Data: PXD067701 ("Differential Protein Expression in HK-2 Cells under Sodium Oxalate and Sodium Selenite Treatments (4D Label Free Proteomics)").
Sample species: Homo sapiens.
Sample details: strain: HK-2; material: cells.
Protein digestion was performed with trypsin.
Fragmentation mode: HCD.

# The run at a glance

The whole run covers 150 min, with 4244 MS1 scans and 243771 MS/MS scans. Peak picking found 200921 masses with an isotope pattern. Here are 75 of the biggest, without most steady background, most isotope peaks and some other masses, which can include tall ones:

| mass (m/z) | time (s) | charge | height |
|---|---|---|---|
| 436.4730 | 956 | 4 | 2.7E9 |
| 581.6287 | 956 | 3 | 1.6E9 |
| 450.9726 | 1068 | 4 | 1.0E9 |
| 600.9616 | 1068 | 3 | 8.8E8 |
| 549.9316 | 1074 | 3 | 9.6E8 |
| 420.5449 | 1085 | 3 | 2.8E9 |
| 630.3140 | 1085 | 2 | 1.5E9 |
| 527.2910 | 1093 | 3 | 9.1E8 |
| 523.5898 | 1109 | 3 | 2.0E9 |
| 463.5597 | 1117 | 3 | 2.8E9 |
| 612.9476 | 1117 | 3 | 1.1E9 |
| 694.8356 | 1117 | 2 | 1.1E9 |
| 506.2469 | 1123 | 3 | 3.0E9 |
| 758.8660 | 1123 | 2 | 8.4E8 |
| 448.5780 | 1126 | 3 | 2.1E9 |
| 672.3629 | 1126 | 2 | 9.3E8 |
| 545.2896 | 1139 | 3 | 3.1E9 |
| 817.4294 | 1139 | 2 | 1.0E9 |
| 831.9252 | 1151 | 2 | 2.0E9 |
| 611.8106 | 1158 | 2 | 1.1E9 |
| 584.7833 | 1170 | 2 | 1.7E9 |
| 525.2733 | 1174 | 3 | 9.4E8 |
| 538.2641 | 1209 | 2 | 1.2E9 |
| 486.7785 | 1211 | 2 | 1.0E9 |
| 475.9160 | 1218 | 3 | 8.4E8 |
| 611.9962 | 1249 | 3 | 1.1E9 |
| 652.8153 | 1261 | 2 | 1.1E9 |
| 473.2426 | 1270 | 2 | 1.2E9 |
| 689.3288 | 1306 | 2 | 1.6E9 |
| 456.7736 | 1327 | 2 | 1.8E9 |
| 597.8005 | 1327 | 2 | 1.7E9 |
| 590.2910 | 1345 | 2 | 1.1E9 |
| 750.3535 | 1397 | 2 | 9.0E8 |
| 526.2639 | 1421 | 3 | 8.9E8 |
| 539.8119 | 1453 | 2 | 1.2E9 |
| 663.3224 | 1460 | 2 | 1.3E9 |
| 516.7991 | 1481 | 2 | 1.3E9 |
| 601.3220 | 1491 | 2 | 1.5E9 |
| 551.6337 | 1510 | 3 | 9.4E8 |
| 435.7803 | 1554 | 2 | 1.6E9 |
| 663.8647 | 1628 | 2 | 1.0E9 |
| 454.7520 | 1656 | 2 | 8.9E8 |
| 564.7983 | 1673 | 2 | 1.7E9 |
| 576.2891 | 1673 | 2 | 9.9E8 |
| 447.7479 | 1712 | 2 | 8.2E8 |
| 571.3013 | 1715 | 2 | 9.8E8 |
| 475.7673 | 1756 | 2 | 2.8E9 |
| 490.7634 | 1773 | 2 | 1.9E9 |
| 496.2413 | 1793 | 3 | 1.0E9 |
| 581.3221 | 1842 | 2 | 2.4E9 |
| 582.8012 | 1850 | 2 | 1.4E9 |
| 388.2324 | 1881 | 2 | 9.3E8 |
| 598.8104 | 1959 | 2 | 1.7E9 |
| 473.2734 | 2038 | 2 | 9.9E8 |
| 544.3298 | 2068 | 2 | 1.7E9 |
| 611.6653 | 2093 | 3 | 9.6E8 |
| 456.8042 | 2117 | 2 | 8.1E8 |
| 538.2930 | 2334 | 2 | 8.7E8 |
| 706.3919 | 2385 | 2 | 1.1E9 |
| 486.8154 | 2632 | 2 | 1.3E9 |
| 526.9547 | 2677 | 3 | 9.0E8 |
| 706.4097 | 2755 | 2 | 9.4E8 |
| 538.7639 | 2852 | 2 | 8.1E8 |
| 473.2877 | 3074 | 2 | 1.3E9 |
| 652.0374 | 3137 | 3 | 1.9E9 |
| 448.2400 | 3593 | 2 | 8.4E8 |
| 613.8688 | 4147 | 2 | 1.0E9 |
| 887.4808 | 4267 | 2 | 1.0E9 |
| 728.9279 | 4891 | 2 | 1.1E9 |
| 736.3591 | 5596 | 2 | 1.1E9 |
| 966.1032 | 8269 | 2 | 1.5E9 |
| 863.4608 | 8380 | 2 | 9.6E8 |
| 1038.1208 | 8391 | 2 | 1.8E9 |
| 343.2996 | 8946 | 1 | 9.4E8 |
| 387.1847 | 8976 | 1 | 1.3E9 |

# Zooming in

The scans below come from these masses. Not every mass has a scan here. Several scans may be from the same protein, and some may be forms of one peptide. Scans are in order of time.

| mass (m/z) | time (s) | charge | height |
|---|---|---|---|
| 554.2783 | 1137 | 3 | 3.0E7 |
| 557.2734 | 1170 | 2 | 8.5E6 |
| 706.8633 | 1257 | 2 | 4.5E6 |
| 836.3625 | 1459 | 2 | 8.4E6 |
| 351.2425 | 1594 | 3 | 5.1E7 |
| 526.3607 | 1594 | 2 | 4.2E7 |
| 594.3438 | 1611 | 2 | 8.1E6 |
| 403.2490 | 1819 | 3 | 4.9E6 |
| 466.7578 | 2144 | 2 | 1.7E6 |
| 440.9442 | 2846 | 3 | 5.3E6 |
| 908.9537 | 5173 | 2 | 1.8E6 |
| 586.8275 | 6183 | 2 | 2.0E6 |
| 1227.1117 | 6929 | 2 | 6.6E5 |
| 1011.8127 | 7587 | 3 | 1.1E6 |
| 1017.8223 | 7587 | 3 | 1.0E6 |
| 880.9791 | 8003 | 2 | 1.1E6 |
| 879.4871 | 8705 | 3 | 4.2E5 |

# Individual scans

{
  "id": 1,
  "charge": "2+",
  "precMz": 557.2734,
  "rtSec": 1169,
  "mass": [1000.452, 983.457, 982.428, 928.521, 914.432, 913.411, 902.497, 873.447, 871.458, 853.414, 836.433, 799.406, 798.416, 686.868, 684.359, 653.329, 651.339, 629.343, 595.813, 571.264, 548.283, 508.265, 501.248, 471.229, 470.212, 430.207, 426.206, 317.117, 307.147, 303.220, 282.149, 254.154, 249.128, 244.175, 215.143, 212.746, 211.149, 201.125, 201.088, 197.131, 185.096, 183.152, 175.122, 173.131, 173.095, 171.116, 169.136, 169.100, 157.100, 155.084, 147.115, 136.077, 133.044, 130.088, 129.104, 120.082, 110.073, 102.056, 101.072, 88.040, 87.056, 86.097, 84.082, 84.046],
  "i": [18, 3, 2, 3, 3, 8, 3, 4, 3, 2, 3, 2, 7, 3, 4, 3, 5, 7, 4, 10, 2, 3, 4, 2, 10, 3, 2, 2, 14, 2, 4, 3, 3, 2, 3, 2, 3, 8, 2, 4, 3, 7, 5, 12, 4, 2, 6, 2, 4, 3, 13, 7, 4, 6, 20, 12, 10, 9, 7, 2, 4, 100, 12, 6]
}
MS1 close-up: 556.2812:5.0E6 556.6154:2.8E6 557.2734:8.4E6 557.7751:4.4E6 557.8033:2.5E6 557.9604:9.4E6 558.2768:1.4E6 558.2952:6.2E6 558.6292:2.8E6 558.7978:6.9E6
Peptide call: ISDNLTYC(+57.02)K
Est. probability: 99%
Close rivals: nothing close
Source protein: Nucleolar protein 58 (NOP58, Q9Y2X3)
Peaks accounted for:
| m/z | ion |
|---|---|
| 86.097 | imm. L/I |
| 129.104 | y1-H2O |
| 1000.452 | y8 |
| 307.147 | y2 |
| 147.115 | y1 |
| 84.082 | imm. K-NH3 |
| 173.131 | a2 |
| 470.212 | y3 |
| 571.264 | y4 |
| 913.411 | y7 |
| 201.125 | b2 |
| 136.077 | imm. Y |
| 130.088 | y1-NH3 |
| 197.131 | internal-LT-H2O |
| 87.056 | imm. N |
| 133.044 | imm. C(cam) |
| 215.143 | internal-LT |
| 88.040 | imm. D |
| 982.428 | y8-H2O |

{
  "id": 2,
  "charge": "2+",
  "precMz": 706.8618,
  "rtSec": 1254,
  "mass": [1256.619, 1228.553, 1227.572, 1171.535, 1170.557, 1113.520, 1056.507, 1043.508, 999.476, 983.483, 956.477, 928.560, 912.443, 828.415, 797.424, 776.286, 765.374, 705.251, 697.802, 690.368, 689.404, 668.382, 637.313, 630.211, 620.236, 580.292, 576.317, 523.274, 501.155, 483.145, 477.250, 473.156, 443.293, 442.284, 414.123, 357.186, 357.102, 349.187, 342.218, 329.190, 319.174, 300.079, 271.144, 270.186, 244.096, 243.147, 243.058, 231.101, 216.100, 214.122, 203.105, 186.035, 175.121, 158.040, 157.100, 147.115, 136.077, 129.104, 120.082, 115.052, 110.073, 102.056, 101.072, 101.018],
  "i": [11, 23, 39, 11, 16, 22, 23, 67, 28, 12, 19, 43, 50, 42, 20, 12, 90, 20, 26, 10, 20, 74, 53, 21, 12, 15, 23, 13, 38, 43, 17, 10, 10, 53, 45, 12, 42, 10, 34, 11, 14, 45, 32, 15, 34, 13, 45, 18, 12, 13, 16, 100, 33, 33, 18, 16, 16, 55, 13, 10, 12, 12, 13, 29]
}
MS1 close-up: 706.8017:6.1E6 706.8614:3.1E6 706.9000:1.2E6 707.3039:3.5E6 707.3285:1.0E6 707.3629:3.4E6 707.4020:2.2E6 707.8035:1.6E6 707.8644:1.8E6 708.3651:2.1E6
Peptide call: GVGGVSQC(+57.02)PEPGLR
Est. probability: 99%
Close rivals: nothing close
Source protein: 182 kDa tankyrase-1-binding protein (TNKS1BP1, Q9C0C2)
Peaks accounted for:
| m/z | ion |
|---|---|
| 668.382 | y6 |
| 1043.508 | y9 |
| 129.104 | a2 |
| 442.284 | y4 |
| 828.415 | y7 |
| 175.121 | y1 |
| 271.144 | b4 |
| 956.477 | y8 |
| 157.100 | b2 |
| 214.122 | b3 |
| 243.147 | a4 |
| 101.072 | imm. Q |
| 102.056 | imm. E |
| 1256.619 | y12 |

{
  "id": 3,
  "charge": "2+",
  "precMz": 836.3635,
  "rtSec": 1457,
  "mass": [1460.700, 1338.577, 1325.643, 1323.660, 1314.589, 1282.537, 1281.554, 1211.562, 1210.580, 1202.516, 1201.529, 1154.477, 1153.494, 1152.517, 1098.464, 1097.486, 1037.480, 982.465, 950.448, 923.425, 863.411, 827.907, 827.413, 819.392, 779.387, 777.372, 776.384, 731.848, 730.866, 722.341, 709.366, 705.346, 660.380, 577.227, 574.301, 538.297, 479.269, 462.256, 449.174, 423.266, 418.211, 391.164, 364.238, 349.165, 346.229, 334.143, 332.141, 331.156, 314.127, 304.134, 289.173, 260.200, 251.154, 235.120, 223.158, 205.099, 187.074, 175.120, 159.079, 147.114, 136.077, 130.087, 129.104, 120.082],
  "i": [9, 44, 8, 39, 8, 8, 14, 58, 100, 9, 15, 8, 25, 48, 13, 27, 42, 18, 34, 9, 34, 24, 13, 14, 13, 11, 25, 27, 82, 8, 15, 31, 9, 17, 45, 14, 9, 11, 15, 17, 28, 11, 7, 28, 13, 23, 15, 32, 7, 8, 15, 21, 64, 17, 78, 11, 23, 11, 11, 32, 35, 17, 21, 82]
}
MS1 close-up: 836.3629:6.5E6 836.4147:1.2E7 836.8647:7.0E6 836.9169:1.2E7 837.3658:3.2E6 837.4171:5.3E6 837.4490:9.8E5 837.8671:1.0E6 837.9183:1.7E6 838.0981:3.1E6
Peptide call: DAFGEDSSSAMGVENR
Est. probability: 99%
Close rivals: nothing close
Source protein: Nucleolar protein 58 (NOP58, Q9Y2X3)
Peaks accounted for:
| m/z | ion |
|---|---|
| 120.082 | imm. F |
| 1152.517 | y11 |
| 574.301 | y5 |
| 1338.577 | y13 |
| 1037.480 | y10 |
| 950.448 | y9 |
| 863.411 | y8 |
| 705.346 | y6 |
| 418.211 | y3 |
| 776.384 | y7 |
| 187.074 | b2 |
| 334.143 | b3 |
| 449.174 | internal-FGED |
| 1281.554 | y12 |
| 391.164 | b4 |
| 175.120 | y1 |
| 159.079 | a2 |

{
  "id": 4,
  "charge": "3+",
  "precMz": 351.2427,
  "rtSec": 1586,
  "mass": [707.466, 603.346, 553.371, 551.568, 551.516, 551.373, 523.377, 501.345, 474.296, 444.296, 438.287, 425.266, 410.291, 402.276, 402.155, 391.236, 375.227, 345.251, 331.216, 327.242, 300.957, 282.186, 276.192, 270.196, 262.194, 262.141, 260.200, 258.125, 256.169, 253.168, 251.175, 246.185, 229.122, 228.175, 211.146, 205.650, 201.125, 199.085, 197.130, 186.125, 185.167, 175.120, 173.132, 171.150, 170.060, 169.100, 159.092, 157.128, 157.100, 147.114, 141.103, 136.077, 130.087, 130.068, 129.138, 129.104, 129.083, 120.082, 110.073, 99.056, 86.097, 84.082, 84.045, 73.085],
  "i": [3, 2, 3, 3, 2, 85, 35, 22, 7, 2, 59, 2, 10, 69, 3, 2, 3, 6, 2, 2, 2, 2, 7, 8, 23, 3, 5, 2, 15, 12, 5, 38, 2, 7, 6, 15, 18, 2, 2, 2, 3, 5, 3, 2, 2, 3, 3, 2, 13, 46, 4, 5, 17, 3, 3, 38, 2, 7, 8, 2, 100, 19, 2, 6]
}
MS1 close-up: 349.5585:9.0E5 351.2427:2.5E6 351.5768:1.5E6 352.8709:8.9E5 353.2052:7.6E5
Peptide call: LRPALVGVVK
Est. probability: 99%
Close rivals: nothing close
Source protein: GrpE protein homolog 1, mitochondrial (GRPEL1, Q9HAV7)
Peaks accounted for:
| m/z | ion |
|---|---|
| 86.097 | imm. L/I |
| 551.373 | b5 |
| 402.276 | y4 |
| 438.287 | b4 |
| 147.114 | y1 |
| 129.104 | y1-H2O |
| 246.185 | y2 |
| 523.377 | a5 |
| 501.345 | y5 |
| 84.082 | imm. K-NH3 |
| 130.087 | y1-NH3 |
| 256.169 | internal-VGV |
| 157.100 | internal-VG |
| 253.168 | b2-NH3 |
| 410.291 | a4 |
| 270.196 | b2 |
| 228.175 | y2-H2O |
| 276.192 | b5++ |
| 345.251 | y3 |
| 251.175 | y5++ |
| 175.120 | b3-H2O++ |
| 141.103 | internal-PA-CO |
| 173.132 | y3++ |
| 169.100 | internal-PA |
| 707.466 | b7 |
| 327.242 | y3-H2O |
| 282.186 | internal-PAL |
| 444.296 | b9-H2O++ |

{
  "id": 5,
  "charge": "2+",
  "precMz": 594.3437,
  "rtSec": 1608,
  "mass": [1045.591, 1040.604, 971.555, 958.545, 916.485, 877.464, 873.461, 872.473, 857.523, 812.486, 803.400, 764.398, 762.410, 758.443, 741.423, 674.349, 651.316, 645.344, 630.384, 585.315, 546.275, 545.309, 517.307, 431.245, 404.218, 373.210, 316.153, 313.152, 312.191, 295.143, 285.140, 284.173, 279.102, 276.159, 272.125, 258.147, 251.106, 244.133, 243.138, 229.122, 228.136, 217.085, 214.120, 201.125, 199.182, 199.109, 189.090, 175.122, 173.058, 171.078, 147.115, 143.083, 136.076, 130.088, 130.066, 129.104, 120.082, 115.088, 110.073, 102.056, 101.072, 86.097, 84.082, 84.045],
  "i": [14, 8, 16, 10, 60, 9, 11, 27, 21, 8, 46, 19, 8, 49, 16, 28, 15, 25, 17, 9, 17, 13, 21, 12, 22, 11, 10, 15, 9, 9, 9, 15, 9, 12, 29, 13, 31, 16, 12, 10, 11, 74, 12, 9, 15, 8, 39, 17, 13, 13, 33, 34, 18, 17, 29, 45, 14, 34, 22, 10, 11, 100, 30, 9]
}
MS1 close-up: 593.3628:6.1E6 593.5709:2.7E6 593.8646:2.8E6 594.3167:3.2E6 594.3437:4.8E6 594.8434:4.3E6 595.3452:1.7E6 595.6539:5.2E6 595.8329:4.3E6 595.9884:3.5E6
Peptide call: AASTVQILGAEK
Est. probability: 99%
Close rivals: nothing close
Source protein: Nucleolar protein 58 (NOP58, Q9Y2X3)
Peaks accounted for:
| m/z | ion |
|---|---|
| 86.097 | imm. L/I |
| 758.443 | y7 |
| 129.104 | y1-H2O |
| 143.083 | b2 |
| 115.088 | a2 |
| 147.115 | y1 |
| 84.082 | imm. K-NH3 |
| 404.218 | y4 |
| 517.307 | y5 |
| 857.523 | y8 |
| 630.384 | y6 |
| 130.088 | y1-NH3 |
| 741.423 | y7-NH3 |
| 313.152 | b4-H2O |
| 1045.591 | y10 |
| 258.147 | y2-H2O |
| 276.159 | y2 |
| 101.072 | imm. Q |
| 102.056 | imm. E |
| 958.545 | y9 |
| 84.045 | imm. E-H2O |

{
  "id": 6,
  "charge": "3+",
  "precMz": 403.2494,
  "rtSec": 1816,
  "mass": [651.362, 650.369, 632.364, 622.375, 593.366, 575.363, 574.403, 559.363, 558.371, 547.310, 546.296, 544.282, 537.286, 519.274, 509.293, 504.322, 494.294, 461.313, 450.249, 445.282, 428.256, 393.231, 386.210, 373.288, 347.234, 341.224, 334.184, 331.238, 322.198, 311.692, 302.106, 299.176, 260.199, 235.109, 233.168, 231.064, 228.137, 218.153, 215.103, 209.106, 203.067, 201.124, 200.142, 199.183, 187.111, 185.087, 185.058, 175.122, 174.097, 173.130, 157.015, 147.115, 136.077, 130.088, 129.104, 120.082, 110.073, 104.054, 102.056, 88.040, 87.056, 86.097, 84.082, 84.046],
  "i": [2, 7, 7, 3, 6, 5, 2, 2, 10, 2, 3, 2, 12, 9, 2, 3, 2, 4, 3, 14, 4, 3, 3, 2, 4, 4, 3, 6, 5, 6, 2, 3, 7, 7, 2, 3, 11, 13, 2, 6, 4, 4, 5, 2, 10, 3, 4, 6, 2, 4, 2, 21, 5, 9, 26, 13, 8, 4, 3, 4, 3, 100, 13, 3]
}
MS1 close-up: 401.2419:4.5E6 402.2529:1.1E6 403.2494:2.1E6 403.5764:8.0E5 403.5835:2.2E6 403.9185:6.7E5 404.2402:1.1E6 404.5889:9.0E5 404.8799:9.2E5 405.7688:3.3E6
Peptide call: IAHAGSLLNLAK
Est. probability: 99%
Close rivals: nothing close
Source protein: Nucleolar protein 58 (NOP58, Q9Y2X3)
Peaks accounted for:
| m/z | ion |
|---|---|
| 86.097 | imm. L/I |
| 129.104 | y1-H2O |
| 147.115 | y1 |
| 445.282 | y4 |
| 84.082 | imm. K-NH3 |
| 218.153 | y2 |
| 537.286 | b6 |
| 228.137 | internal-LN |
| 558.371 | y5 |
| 130.088 | y1-NH3 |
| 519.274 | b6-H2O |
| 110.073 | imm. H |
| 650.369 | b7 |
| 632.364 | b7-H2O |
| 331.238 | y3 |
| 209.106 | internal-AH |
| 200.142 | y2-H2O |
| 201.124 | y2-NH3 |
| 428.256 | y4-NH3 |
| 341.224 | internal-LLN |
| 87.056 | imm. N |
| 622.375 | a7 |
| 299.176 | internal-NLA |
| 450.249 | b5 |
| 393.231 | b4 |
| 509.293 | a6 |

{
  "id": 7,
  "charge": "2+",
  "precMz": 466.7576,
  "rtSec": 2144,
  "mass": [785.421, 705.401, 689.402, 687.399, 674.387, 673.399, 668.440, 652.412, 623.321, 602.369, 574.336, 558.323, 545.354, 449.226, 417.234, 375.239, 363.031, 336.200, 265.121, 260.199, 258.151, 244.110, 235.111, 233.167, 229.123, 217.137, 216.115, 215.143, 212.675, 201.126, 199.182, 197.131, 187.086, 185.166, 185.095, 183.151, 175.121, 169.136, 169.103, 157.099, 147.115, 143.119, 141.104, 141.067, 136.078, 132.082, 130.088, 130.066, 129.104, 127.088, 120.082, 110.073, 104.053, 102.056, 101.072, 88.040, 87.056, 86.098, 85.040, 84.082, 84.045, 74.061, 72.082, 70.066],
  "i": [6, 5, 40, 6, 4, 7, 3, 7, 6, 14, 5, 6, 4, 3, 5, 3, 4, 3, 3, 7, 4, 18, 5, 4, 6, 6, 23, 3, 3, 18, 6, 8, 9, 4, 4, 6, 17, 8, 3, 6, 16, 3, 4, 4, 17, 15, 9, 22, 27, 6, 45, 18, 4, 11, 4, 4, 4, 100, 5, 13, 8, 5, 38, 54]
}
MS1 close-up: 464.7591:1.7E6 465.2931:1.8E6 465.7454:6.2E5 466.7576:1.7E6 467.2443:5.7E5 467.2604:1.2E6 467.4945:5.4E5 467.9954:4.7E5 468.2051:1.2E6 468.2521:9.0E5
Peptide call: GWSGGLSLR
Est. probability: 95%
Close rivals: nothing close
Source protein: 182 kDa tankyrase-1-binding protein (TNKS1BP1, Q9C0C2)
Peaks accounted for:
| m/z | ion |
|---|---|
| 86.098 | imm. L/I |
| 689.402 | y7 |
| 216.115 | a2 |
| 244.110 | b2 |
| 175.121 | y1 |
| 602.369 | y6 |
| 545.354 | y5 |
| 375.239 | y3 |
| 336.200 | y7-H2O++ |

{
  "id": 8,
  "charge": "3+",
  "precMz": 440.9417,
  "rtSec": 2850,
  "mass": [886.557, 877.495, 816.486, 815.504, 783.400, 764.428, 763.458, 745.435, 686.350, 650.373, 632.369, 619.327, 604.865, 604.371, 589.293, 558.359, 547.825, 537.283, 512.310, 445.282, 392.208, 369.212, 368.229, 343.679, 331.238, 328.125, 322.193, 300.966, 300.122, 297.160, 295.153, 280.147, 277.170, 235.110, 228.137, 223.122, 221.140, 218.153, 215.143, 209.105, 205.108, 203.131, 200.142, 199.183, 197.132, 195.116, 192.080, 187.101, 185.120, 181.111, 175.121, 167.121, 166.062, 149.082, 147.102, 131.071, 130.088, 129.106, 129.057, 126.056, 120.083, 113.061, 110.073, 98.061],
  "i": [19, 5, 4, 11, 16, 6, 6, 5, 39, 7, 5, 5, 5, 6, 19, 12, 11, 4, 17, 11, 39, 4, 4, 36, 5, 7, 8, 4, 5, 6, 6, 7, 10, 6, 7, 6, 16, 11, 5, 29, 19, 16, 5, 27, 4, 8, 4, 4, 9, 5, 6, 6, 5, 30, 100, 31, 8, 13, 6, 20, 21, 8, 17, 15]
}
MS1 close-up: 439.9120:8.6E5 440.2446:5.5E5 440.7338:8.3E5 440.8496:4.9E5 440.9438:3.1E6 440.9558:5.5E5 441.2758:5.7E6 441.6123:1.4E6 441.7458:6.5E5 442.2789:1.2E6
Compared with scan 6, the neutral mass is about 113.08 Da heavier. Shared peaks include scan 6's y2, y3, y4 and y5. Moved by the same mass: scan 6's b6 to 650.373 (b7 here), b7 to 763.458 (b8 here).
Peptide call: LIAHAGSLLNLAK
Est. probability: 90%
Close rivals: nothing close
Source protein: Nucleolar protein 58 (NOP58, Q9Y2X3)
Peaks accounted for:
| m/z | ion |
|---|---|
| 199.183 | a2 |
| 886.557 | y9 |
| 110.073 | imm. H |
| 512.310 | y10++ |
| 129.106 | y1-H2O |
| 558.359 | y5 |
| 815.504 | y8 |
| 218.153 | y2 |
| 445.282 | y4 |
| 547.825 | y11++ |
| 130.088 | y1-NH3 |
| 650.373 | b7 |
| 604.371 | y12++ |
| 763.458 | b8 |
| 200.142 | y2-H2O |
| 331.238 | y3 |
| 632.369 | b7-H2O |
| 745.435 | b8-H2O |

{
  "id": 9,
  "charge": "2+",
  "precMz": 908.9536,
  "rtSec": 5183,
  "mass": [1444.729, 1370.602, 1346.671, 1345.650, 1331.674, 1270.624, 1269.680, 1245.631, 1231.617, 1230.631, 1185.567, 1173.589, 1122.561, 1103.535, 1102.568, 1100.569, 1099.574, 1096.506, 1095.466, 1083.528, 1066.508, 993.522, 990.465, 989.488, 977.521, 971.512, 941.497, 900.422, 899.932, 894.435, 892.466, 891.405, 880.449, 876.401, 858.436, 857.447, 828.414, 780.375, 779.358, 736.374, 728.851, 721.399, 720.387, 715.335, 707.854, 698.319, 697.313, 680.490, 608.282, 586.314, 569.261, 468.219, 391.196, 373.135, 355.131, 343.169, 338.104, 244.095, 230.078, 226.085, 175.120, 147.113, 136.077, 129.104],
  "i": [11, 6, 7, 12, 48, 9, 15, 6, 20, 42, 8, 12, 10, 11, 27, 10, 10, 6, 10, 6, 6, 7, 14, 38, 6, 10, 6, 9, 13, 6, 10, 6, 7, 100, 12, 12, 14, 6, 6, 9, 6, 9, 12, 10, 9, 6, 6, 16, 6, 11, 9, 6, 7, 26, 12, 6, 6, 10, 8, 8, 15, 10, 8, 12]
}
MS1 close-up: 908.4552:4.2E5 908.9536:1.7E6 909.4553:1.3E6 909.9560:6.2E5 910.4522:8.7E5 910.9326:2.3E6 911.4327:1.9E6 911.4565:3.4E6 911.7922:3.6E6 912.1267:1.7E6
Peptide call: ENEITGALLPC(+57.02)LDESR
Est. probability: 99%
Close rivals: nothing close
Source protein: Deoxynucleoside triphosphate triphosphohydrolase SAMHD1 (SAMHD1, Q9Y3Z3)
Peaks accounted for:
| m/z | ion |
|---|---|
| 876.401 | y7 |
| 1331.674 | y12 |
| 1230.631 | y11 |
| 989.488 | y8 |
| 1102.568 | y9 |
| 373.135 | b3 |
| 175.120 | y1 |
| 828.414 | b8 |
| 899.932 | parent-H2O++ |
| 1173.589 | y10 |
| 355.131 | b3-H2O |
| 1444.729 | y13 |
| 244.095 | b2 |
| 715.335 | b7 |
| 900.422 | parent-NH3++ |
| 569.261 | b5-H2O |
| 226.085 | b2-H2O |
| 391.196 | y3 |
| 468.219 | b4-H2O |
| 698.319 | b7-NH3 |
| 697.313 | b7-H2O |
| 941.497 | b9 |

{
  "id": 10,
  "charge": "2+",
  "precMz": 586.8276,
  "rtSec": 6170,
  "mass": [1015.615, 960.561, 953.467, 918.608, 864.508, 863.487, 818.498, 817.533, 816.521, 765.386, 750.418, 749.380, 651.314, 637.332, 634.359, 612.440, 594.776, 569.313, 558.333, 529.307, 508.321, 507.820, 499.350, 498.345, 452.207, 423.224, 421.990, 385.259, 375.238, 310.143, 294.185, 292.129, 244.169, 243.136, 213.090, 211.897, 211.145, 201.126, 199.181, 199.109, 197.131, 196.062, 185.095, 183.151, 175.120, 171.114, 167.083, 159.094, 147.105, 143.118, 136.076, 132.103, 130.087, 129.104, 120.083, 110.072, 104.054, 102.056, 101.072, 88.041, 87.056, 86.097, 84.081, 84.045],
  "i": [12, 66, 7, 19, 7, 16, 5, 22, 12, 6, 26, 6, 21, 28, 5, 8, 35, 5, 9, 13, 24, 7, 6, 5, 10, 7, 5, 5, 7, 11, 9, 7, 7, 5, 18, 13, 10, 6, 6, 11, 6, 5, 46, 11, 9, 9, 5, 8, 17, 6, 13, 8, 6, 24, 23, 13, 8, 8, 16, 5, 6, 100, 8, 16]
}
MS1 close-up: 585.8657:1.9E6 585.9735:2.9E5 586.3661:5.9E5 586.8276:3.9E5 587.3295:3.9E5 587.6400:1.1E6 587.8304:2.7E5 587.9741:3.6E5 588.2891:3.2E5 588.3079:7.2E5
Peptide call: DPPLLFDLSR
Est. probability: 98%
Close rivals: nothing close
Source protein: Arylsulfatase L (ARSL, P51690) (or a close relative)
Peaks accounted for:
| m/z | ion |
|---|---|
| 86.097 | imm. L/I |
| 960.561 | y8 |
| 185.095 | a2 |
| 637.332 | y5 |
| 750.418 | y6 |
| 120.083 | imm. F |
| 213.090 | b2 |
| 863.487 | y7 |
| 529.307 | y9++ |
| 310.143 | b3 |
| 183.151 | internal-PL-CO |
| 211.145 | internal-PL |
| 175.120 | y1 |
| 375.238 | y3 |
| 423.224 | b4 |
| 292.129 | b3-H2O |
| 201.126 | internal-LS |
| 88.041 | a1 |

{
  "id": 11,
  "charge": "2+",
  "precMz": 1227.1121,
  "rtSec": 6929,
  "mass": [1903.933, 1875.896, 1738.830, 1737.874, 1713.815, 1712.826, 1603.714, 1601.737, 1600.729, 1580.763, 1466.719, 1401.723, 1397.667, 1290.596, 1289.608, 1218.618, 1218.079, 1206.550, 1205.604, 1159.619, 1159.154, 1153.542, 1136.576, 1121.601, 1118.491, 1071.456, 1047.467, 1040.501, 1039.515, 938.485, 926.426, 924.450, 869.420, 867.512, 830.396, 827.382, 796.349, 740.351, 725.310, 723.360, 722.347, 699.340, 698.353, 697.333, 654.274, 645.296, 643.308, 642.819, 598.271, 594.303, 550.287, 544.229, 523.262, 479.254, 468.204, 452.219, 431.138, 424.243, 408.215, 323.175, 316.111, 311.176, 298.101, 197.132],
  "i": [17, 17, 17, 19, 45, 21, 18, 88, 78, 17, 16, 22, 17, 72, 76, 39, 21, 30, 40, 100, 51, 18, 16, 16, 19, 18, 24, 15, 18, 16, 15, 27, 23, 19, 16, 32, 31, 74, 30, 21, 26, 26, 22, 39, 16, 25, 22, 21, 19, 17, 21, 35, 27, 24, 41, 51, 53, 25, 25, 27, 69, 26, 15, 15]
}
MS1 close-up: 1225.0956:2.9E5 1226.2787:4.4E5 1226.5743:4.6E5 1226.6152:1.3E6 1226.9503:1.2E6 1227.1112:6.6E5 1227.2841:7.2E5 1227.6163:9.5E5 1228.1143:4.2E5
Peptide call: C(+39.99)PARPPPSGSQGLLEEMLAASSSK
Est. probability: 35%
Close rivals: another sequence or form, probability 65%
Source protein: 182 kDa tankyrase-1-binding protein (TNKS1BP1, Q9C0C2), if the peptide is right
Peaks accounted for:
| m/z | ion |
|---|---|
| 468.204 | b4 |
| 408.215 | y4 |
| 645.296 | b6-NH3 |
| 479.254 | y5 |
| 1401.723 | b14 |
| 723.360 | y14-H2O++ |
| 550.287 | y6 |
| 1218.079 | parent-H2O++ |
| 1118.491 | b11 |
| 1903.933 | b18 |
| 830.396 | b16++ |

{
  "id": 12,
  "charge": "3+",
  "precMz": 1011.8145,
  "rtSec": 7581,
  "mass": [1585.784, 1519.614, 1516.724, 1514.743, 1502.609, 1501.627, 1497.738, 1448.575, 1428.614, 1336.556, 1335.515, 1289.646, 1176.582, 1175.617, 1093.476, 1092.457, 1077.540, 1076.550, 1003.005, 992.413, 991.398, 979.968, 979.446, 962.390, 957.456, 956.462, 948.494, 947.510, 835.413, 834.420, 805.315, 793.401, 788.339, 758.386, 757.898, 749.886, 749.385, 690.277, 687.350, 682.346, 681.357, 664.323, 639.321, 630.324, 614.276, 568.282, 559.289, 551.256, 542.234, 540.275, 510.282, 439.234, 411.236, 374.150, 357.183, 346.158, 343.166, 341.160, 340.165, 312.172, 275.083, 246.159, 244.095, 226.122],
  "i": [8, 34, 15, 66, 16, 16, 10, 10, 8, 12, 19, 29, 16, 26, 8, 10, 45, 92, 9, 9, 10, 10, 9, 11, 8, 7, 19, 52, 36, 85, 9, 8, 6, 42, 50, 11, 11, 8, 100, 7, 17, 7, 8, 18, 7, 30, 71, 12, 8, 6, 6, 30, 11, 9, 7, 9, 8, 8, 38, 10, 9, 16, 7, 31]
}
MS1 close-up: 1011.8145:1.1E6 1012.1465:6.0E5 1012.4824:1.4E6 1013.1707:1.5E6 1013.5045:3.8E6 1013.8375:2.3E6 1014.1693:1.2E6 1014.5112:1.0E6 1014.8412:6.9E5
Peptide call: GC(+57.02)GVGQMDWTQDLAPQNVELFGAPSEAR
Est. probability: 99%
Close rivals: nothing close
Source protein: 182 kDa tankyrase-1-binding protein (TNKS1BP1, Q9C0C2)
Peaks accounted for:
| m/z | ion |
|---|---|
| 687.350 | y7 |
| 1076.550 | y10 |
| 834.420 | y8 |
| 559.289 | y5 |
| 1514.743 | y14 |
| 947.510 | y9 |
| 757.898 | y14++ |
| 340.165 | internal-PQN |
| 1519.614 | b14 |
| 226.122 | internal-PQ |
| 568.282 | internal-PQNVE |
| 439.234 | internal-PQNV |
| 1289.646 | y12 |
| 1175.617 | y11 |
| 1335.515 | b12 |
| 630.324 | y6 |
| 1502.609 | b14-NH3 |
| 1501.627 | b14-H2O |
| 246.159 | y2 |
| 749.886 | y14-NH3++ 13C |
| 749.385 | y14-NH3++ |
| 991.398 | b9 |
| 1448.575 | b13 |
| 1497.738 | y14-NH3 |
| 275.083 | b3 |
| 374.150 | b4 |
| 805.315 | b8 |
| 346.158 | a4 |
| 1585.784 | y15 |
| 690.277 | b7 |
| 343.166 | internal-NVE |
| 793.401 | y15++ |
| 244.095 | internal-QD |
| 357.183 | y3-H2O |

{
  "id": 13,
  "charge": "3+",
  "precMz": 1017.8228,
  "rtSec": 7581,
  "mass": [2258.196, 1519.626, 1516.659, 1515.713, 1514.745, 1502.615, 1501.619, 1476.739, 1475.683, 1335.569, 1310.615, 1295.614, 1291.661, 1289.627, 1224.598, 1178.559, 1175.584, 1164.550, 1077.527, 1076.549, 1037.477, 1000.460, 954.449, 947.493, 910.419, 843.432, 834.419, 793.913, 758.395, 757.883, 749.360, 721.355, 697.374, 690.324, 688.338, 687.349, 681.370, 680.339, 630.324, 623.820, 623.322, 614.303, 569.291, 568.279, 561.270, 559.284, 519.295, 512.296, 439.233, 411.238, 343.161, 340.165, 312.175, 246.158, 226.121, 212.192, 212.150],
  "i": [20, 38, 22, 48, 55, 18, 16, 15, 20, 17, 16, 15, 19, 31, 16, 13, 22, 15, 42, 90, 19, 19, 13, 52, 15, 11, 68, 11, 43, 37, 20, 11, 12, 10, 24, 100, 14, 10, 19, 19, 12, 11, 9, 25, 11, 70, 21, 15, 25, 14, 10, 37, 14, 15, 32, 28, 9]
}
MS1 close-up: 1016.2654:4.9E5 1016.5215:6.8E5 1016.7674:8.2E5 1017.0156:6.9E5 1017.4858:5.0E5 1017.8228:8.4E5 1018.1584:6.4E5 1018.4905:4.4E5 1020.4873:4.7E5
Peptide call: GC(+57.02)GVGQM(+15.99)DWTQDLAPQNVELFGAPSEAR selected as M+2
Est. probability: 85%
Close rivals: another sequence or form, probability 15%
Source protein: 182 kDa tankyrase-1-binding protein (TNKS1BP1, Q9C0C2)
Peaks accounted for:
| m/z | ion |
|---|---|
| 687.349 | y7 |
| 1076.549 | y10 |
| 559.284 | y5 |
| 834.419 | y8 |
| 1514.745 | y14 |
| 947.493 | y9 |
| 757.883 | y14++ |
| 226.121 | internal-PQ |
| 1289.627 | y12 |
| 439.233 | internal-PQNV |
| 1175.584 | y11 |
| 749.360 | y14-NH3++ |
| 630.324 | y6 |
| 246.158 | y2 |
| 343.161 | internal-NVE |

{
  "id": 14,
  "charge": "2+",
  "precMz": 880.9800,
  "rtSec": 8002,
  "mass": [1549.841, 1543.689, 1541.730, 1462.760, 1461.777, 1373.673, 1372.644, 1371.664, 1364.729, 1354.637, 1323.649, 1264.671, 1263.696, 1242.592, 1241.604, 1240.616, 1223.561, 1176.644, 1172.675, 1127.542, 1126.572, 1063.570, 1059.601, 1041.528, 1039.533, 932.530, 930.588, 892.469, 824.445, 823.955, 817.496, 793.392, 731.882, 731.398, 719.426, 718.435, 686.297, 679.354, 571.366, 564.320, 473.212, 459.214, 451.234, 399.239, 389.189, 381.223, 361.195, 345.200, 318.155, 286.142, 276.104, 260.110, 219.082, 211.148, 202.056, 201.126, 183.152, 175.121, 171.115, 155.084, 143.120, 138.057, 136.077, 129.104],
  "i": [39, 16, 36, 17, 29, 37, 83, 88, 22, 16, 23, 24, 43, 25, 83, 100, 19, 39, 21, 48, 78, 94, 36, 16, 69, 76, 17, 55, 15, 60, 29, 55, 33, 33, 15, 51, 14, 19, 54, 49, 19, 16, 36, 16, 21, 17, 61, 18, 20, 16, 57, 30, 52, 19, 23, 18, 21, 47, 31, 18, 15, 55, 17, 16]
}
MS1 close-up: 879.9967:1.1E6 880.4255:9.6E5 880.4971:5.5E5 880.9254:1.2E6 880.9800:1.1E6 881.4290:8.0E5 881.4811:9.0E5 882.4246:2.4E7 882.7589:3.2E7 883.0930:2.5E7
Peptide call: IGEPTSLMDVFPTVVR
Est. probability: 99%
Close rivals: nothing close
Source protein: Arylsulfatase L (ARSL, P51690)
Peaks accounted for:
| m/z | ion |
|---|---|
| 1063.570 | y9 |
| 932.530 | y8 |
| 571.366 | y5 |
| 718.435 | y6 |
| 175.121 | y1 |
| 1263.696 | y11 |
| 1176.644 | y10 |
| 731.398 | y13++ |
| 171.115 | b2 |
| 817.496 | y7 |
| 1461.777 | y13 |
| 1364.729 | y12 |
| 286.142 | internal-PTS |
| 824.445 | y15++ |
| 143.120 | a2 |

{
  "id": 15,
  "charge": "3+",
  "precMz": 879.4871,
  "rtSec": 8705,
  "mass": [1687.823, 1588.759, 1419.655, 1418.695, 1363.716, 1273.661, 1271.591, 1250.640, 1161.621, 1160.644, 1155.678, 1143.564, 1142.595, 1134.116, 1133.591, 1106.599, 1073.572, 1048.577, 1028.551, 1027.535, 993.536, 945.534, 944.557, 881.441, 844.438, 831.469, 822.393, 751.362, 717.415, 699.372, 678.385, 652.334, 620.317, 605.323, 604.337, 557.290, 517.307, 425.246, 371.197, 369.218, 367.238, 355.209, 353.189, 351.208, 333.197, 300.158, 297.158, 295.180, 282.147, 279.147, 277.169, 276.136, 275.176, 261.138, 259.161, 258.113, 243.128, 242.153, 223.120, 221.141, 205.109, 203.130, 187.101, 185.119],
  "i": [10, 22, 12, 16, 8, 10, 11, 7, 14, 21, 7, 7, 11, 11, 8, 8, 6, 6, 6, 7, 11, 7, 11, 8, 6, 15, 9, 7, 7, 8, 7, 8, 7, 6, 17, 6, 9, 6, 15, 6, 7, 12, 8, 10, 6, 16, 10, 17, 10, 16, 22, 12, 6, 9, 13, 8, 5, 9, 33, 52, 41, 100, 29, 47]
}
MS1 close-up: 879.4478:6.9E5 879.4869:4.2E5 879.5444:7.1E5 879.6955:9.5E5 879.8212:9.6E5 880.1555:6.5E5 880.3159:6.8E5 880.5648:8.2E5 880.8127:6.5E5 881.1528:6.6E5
Peptide call: EGLAPPSPSLVSDLLSELNISEIQK
Est. probability: 99%
Close rivals: nothing close
Source protein: Protein bicaudal D homolog 2 (BICD2, Q8TD16)
Peaks accounted for:
| m/z | ion |
|---|---|
| 1160.644 | y10 |
| 604.337 | y5 |
| 300.158 | b3 |
| 831.469 | y7 |
| 371.197 | b4 |
| 944.557 | y8 |
| 1142.595 | y10-H2O |
| 282.147 | b3-H2O |
| 517.307 | y4 |
| 652.334 | b7 |
| 1363.716 | b14 |
| 353.189 | b4-H2O |
| 1133.591 | y21++ |
| 1027.535 | y19-H2O++ |
| 717.415 | y6 |
| 1250.640 | b13 |
| 275.176 | y2 |
| 1073.572 | y9 |
| 1048.577 | b11 |

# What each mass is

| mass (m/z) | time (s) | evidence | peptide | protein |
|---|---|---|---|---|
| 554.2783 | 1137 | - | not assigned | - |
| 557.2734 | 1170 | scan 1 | ISDNLTYC(+57.02)K | NOP58 |
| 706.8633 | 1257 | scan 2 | GVGGVSQC(+57.02)PEPGLR | TNKS1BP1 |
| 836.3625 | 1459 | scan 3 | DAFGEDSSSAMGVENR | NOP58 |
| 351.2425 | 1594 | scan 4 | LRPALVGVVK | GRPEL1 |
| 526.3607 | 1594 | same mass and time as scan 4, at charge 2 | LRPALVGVVK | GRPEL1 |
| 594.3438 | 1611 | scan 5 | AASTVQILGAEK | NOP58 |
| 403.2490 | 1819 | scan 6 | IAHAGSLLNLAK | NOP58 |
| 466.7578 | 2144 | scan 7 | GWSGGLSLR | TNKS1BP1 |
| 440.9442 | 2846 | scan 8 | LIAHAGSLLNLAK | NOP58 |
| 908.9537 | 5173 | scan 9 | ENEITGALLPC(+57.02)LDESR | SAMHD1 |
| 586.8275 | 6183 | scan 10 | DPPLLFDLSR | ARSL (or a close relative) |
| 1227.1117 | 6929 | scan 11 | C(+39.99)PARPPPSGSQGLLEEMLAASSSK (only a guess) | TNKS1BP1, if the peptide is right |
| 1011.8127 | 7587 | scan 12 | GC(+57.02)GVGQMDWTQDLAPQNVELFGAPSEAR | TNKS1BP1 |
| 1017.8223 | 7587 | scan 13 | GC(+57.02)GVGQM(+15.99)DWTQDLAPQNVELFGAPSEAR selected as M+2 | TNKS1BP1 |
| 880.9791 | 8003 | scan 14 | IGEPTSLMDVFPTVVR | ARSL |
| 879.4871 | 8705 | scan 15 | EGLAPPSPSLVSDLLSELNISEIQK | BICD2 |

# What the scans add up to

- Scans 1, 3, 5, 6 and 8: 5 peptides of Nucleolar protein 58 (NOP58, Q9Y2X3). These scans cover residues 198-206, 298-310, 312-323 and 373-388 of its 529 residues.
- Scans 2, 7, 12 and 13: 3 peptides of 182 kDa tankyrase-1-binding protein (TNKS1BP1, Q9C0C2). These scans cover residues 1193-1201, 1336-1363 and 1366-1379 of its 1729 residues. Scan 11 may belong here too.
- Scans 10 and 14: 2 peptides of Arylsulfatase L (ARSL, P51690). These scans cover residues 405-420 and 509-518 of its 589 residues. 1 of the peptides could also come from a close relative.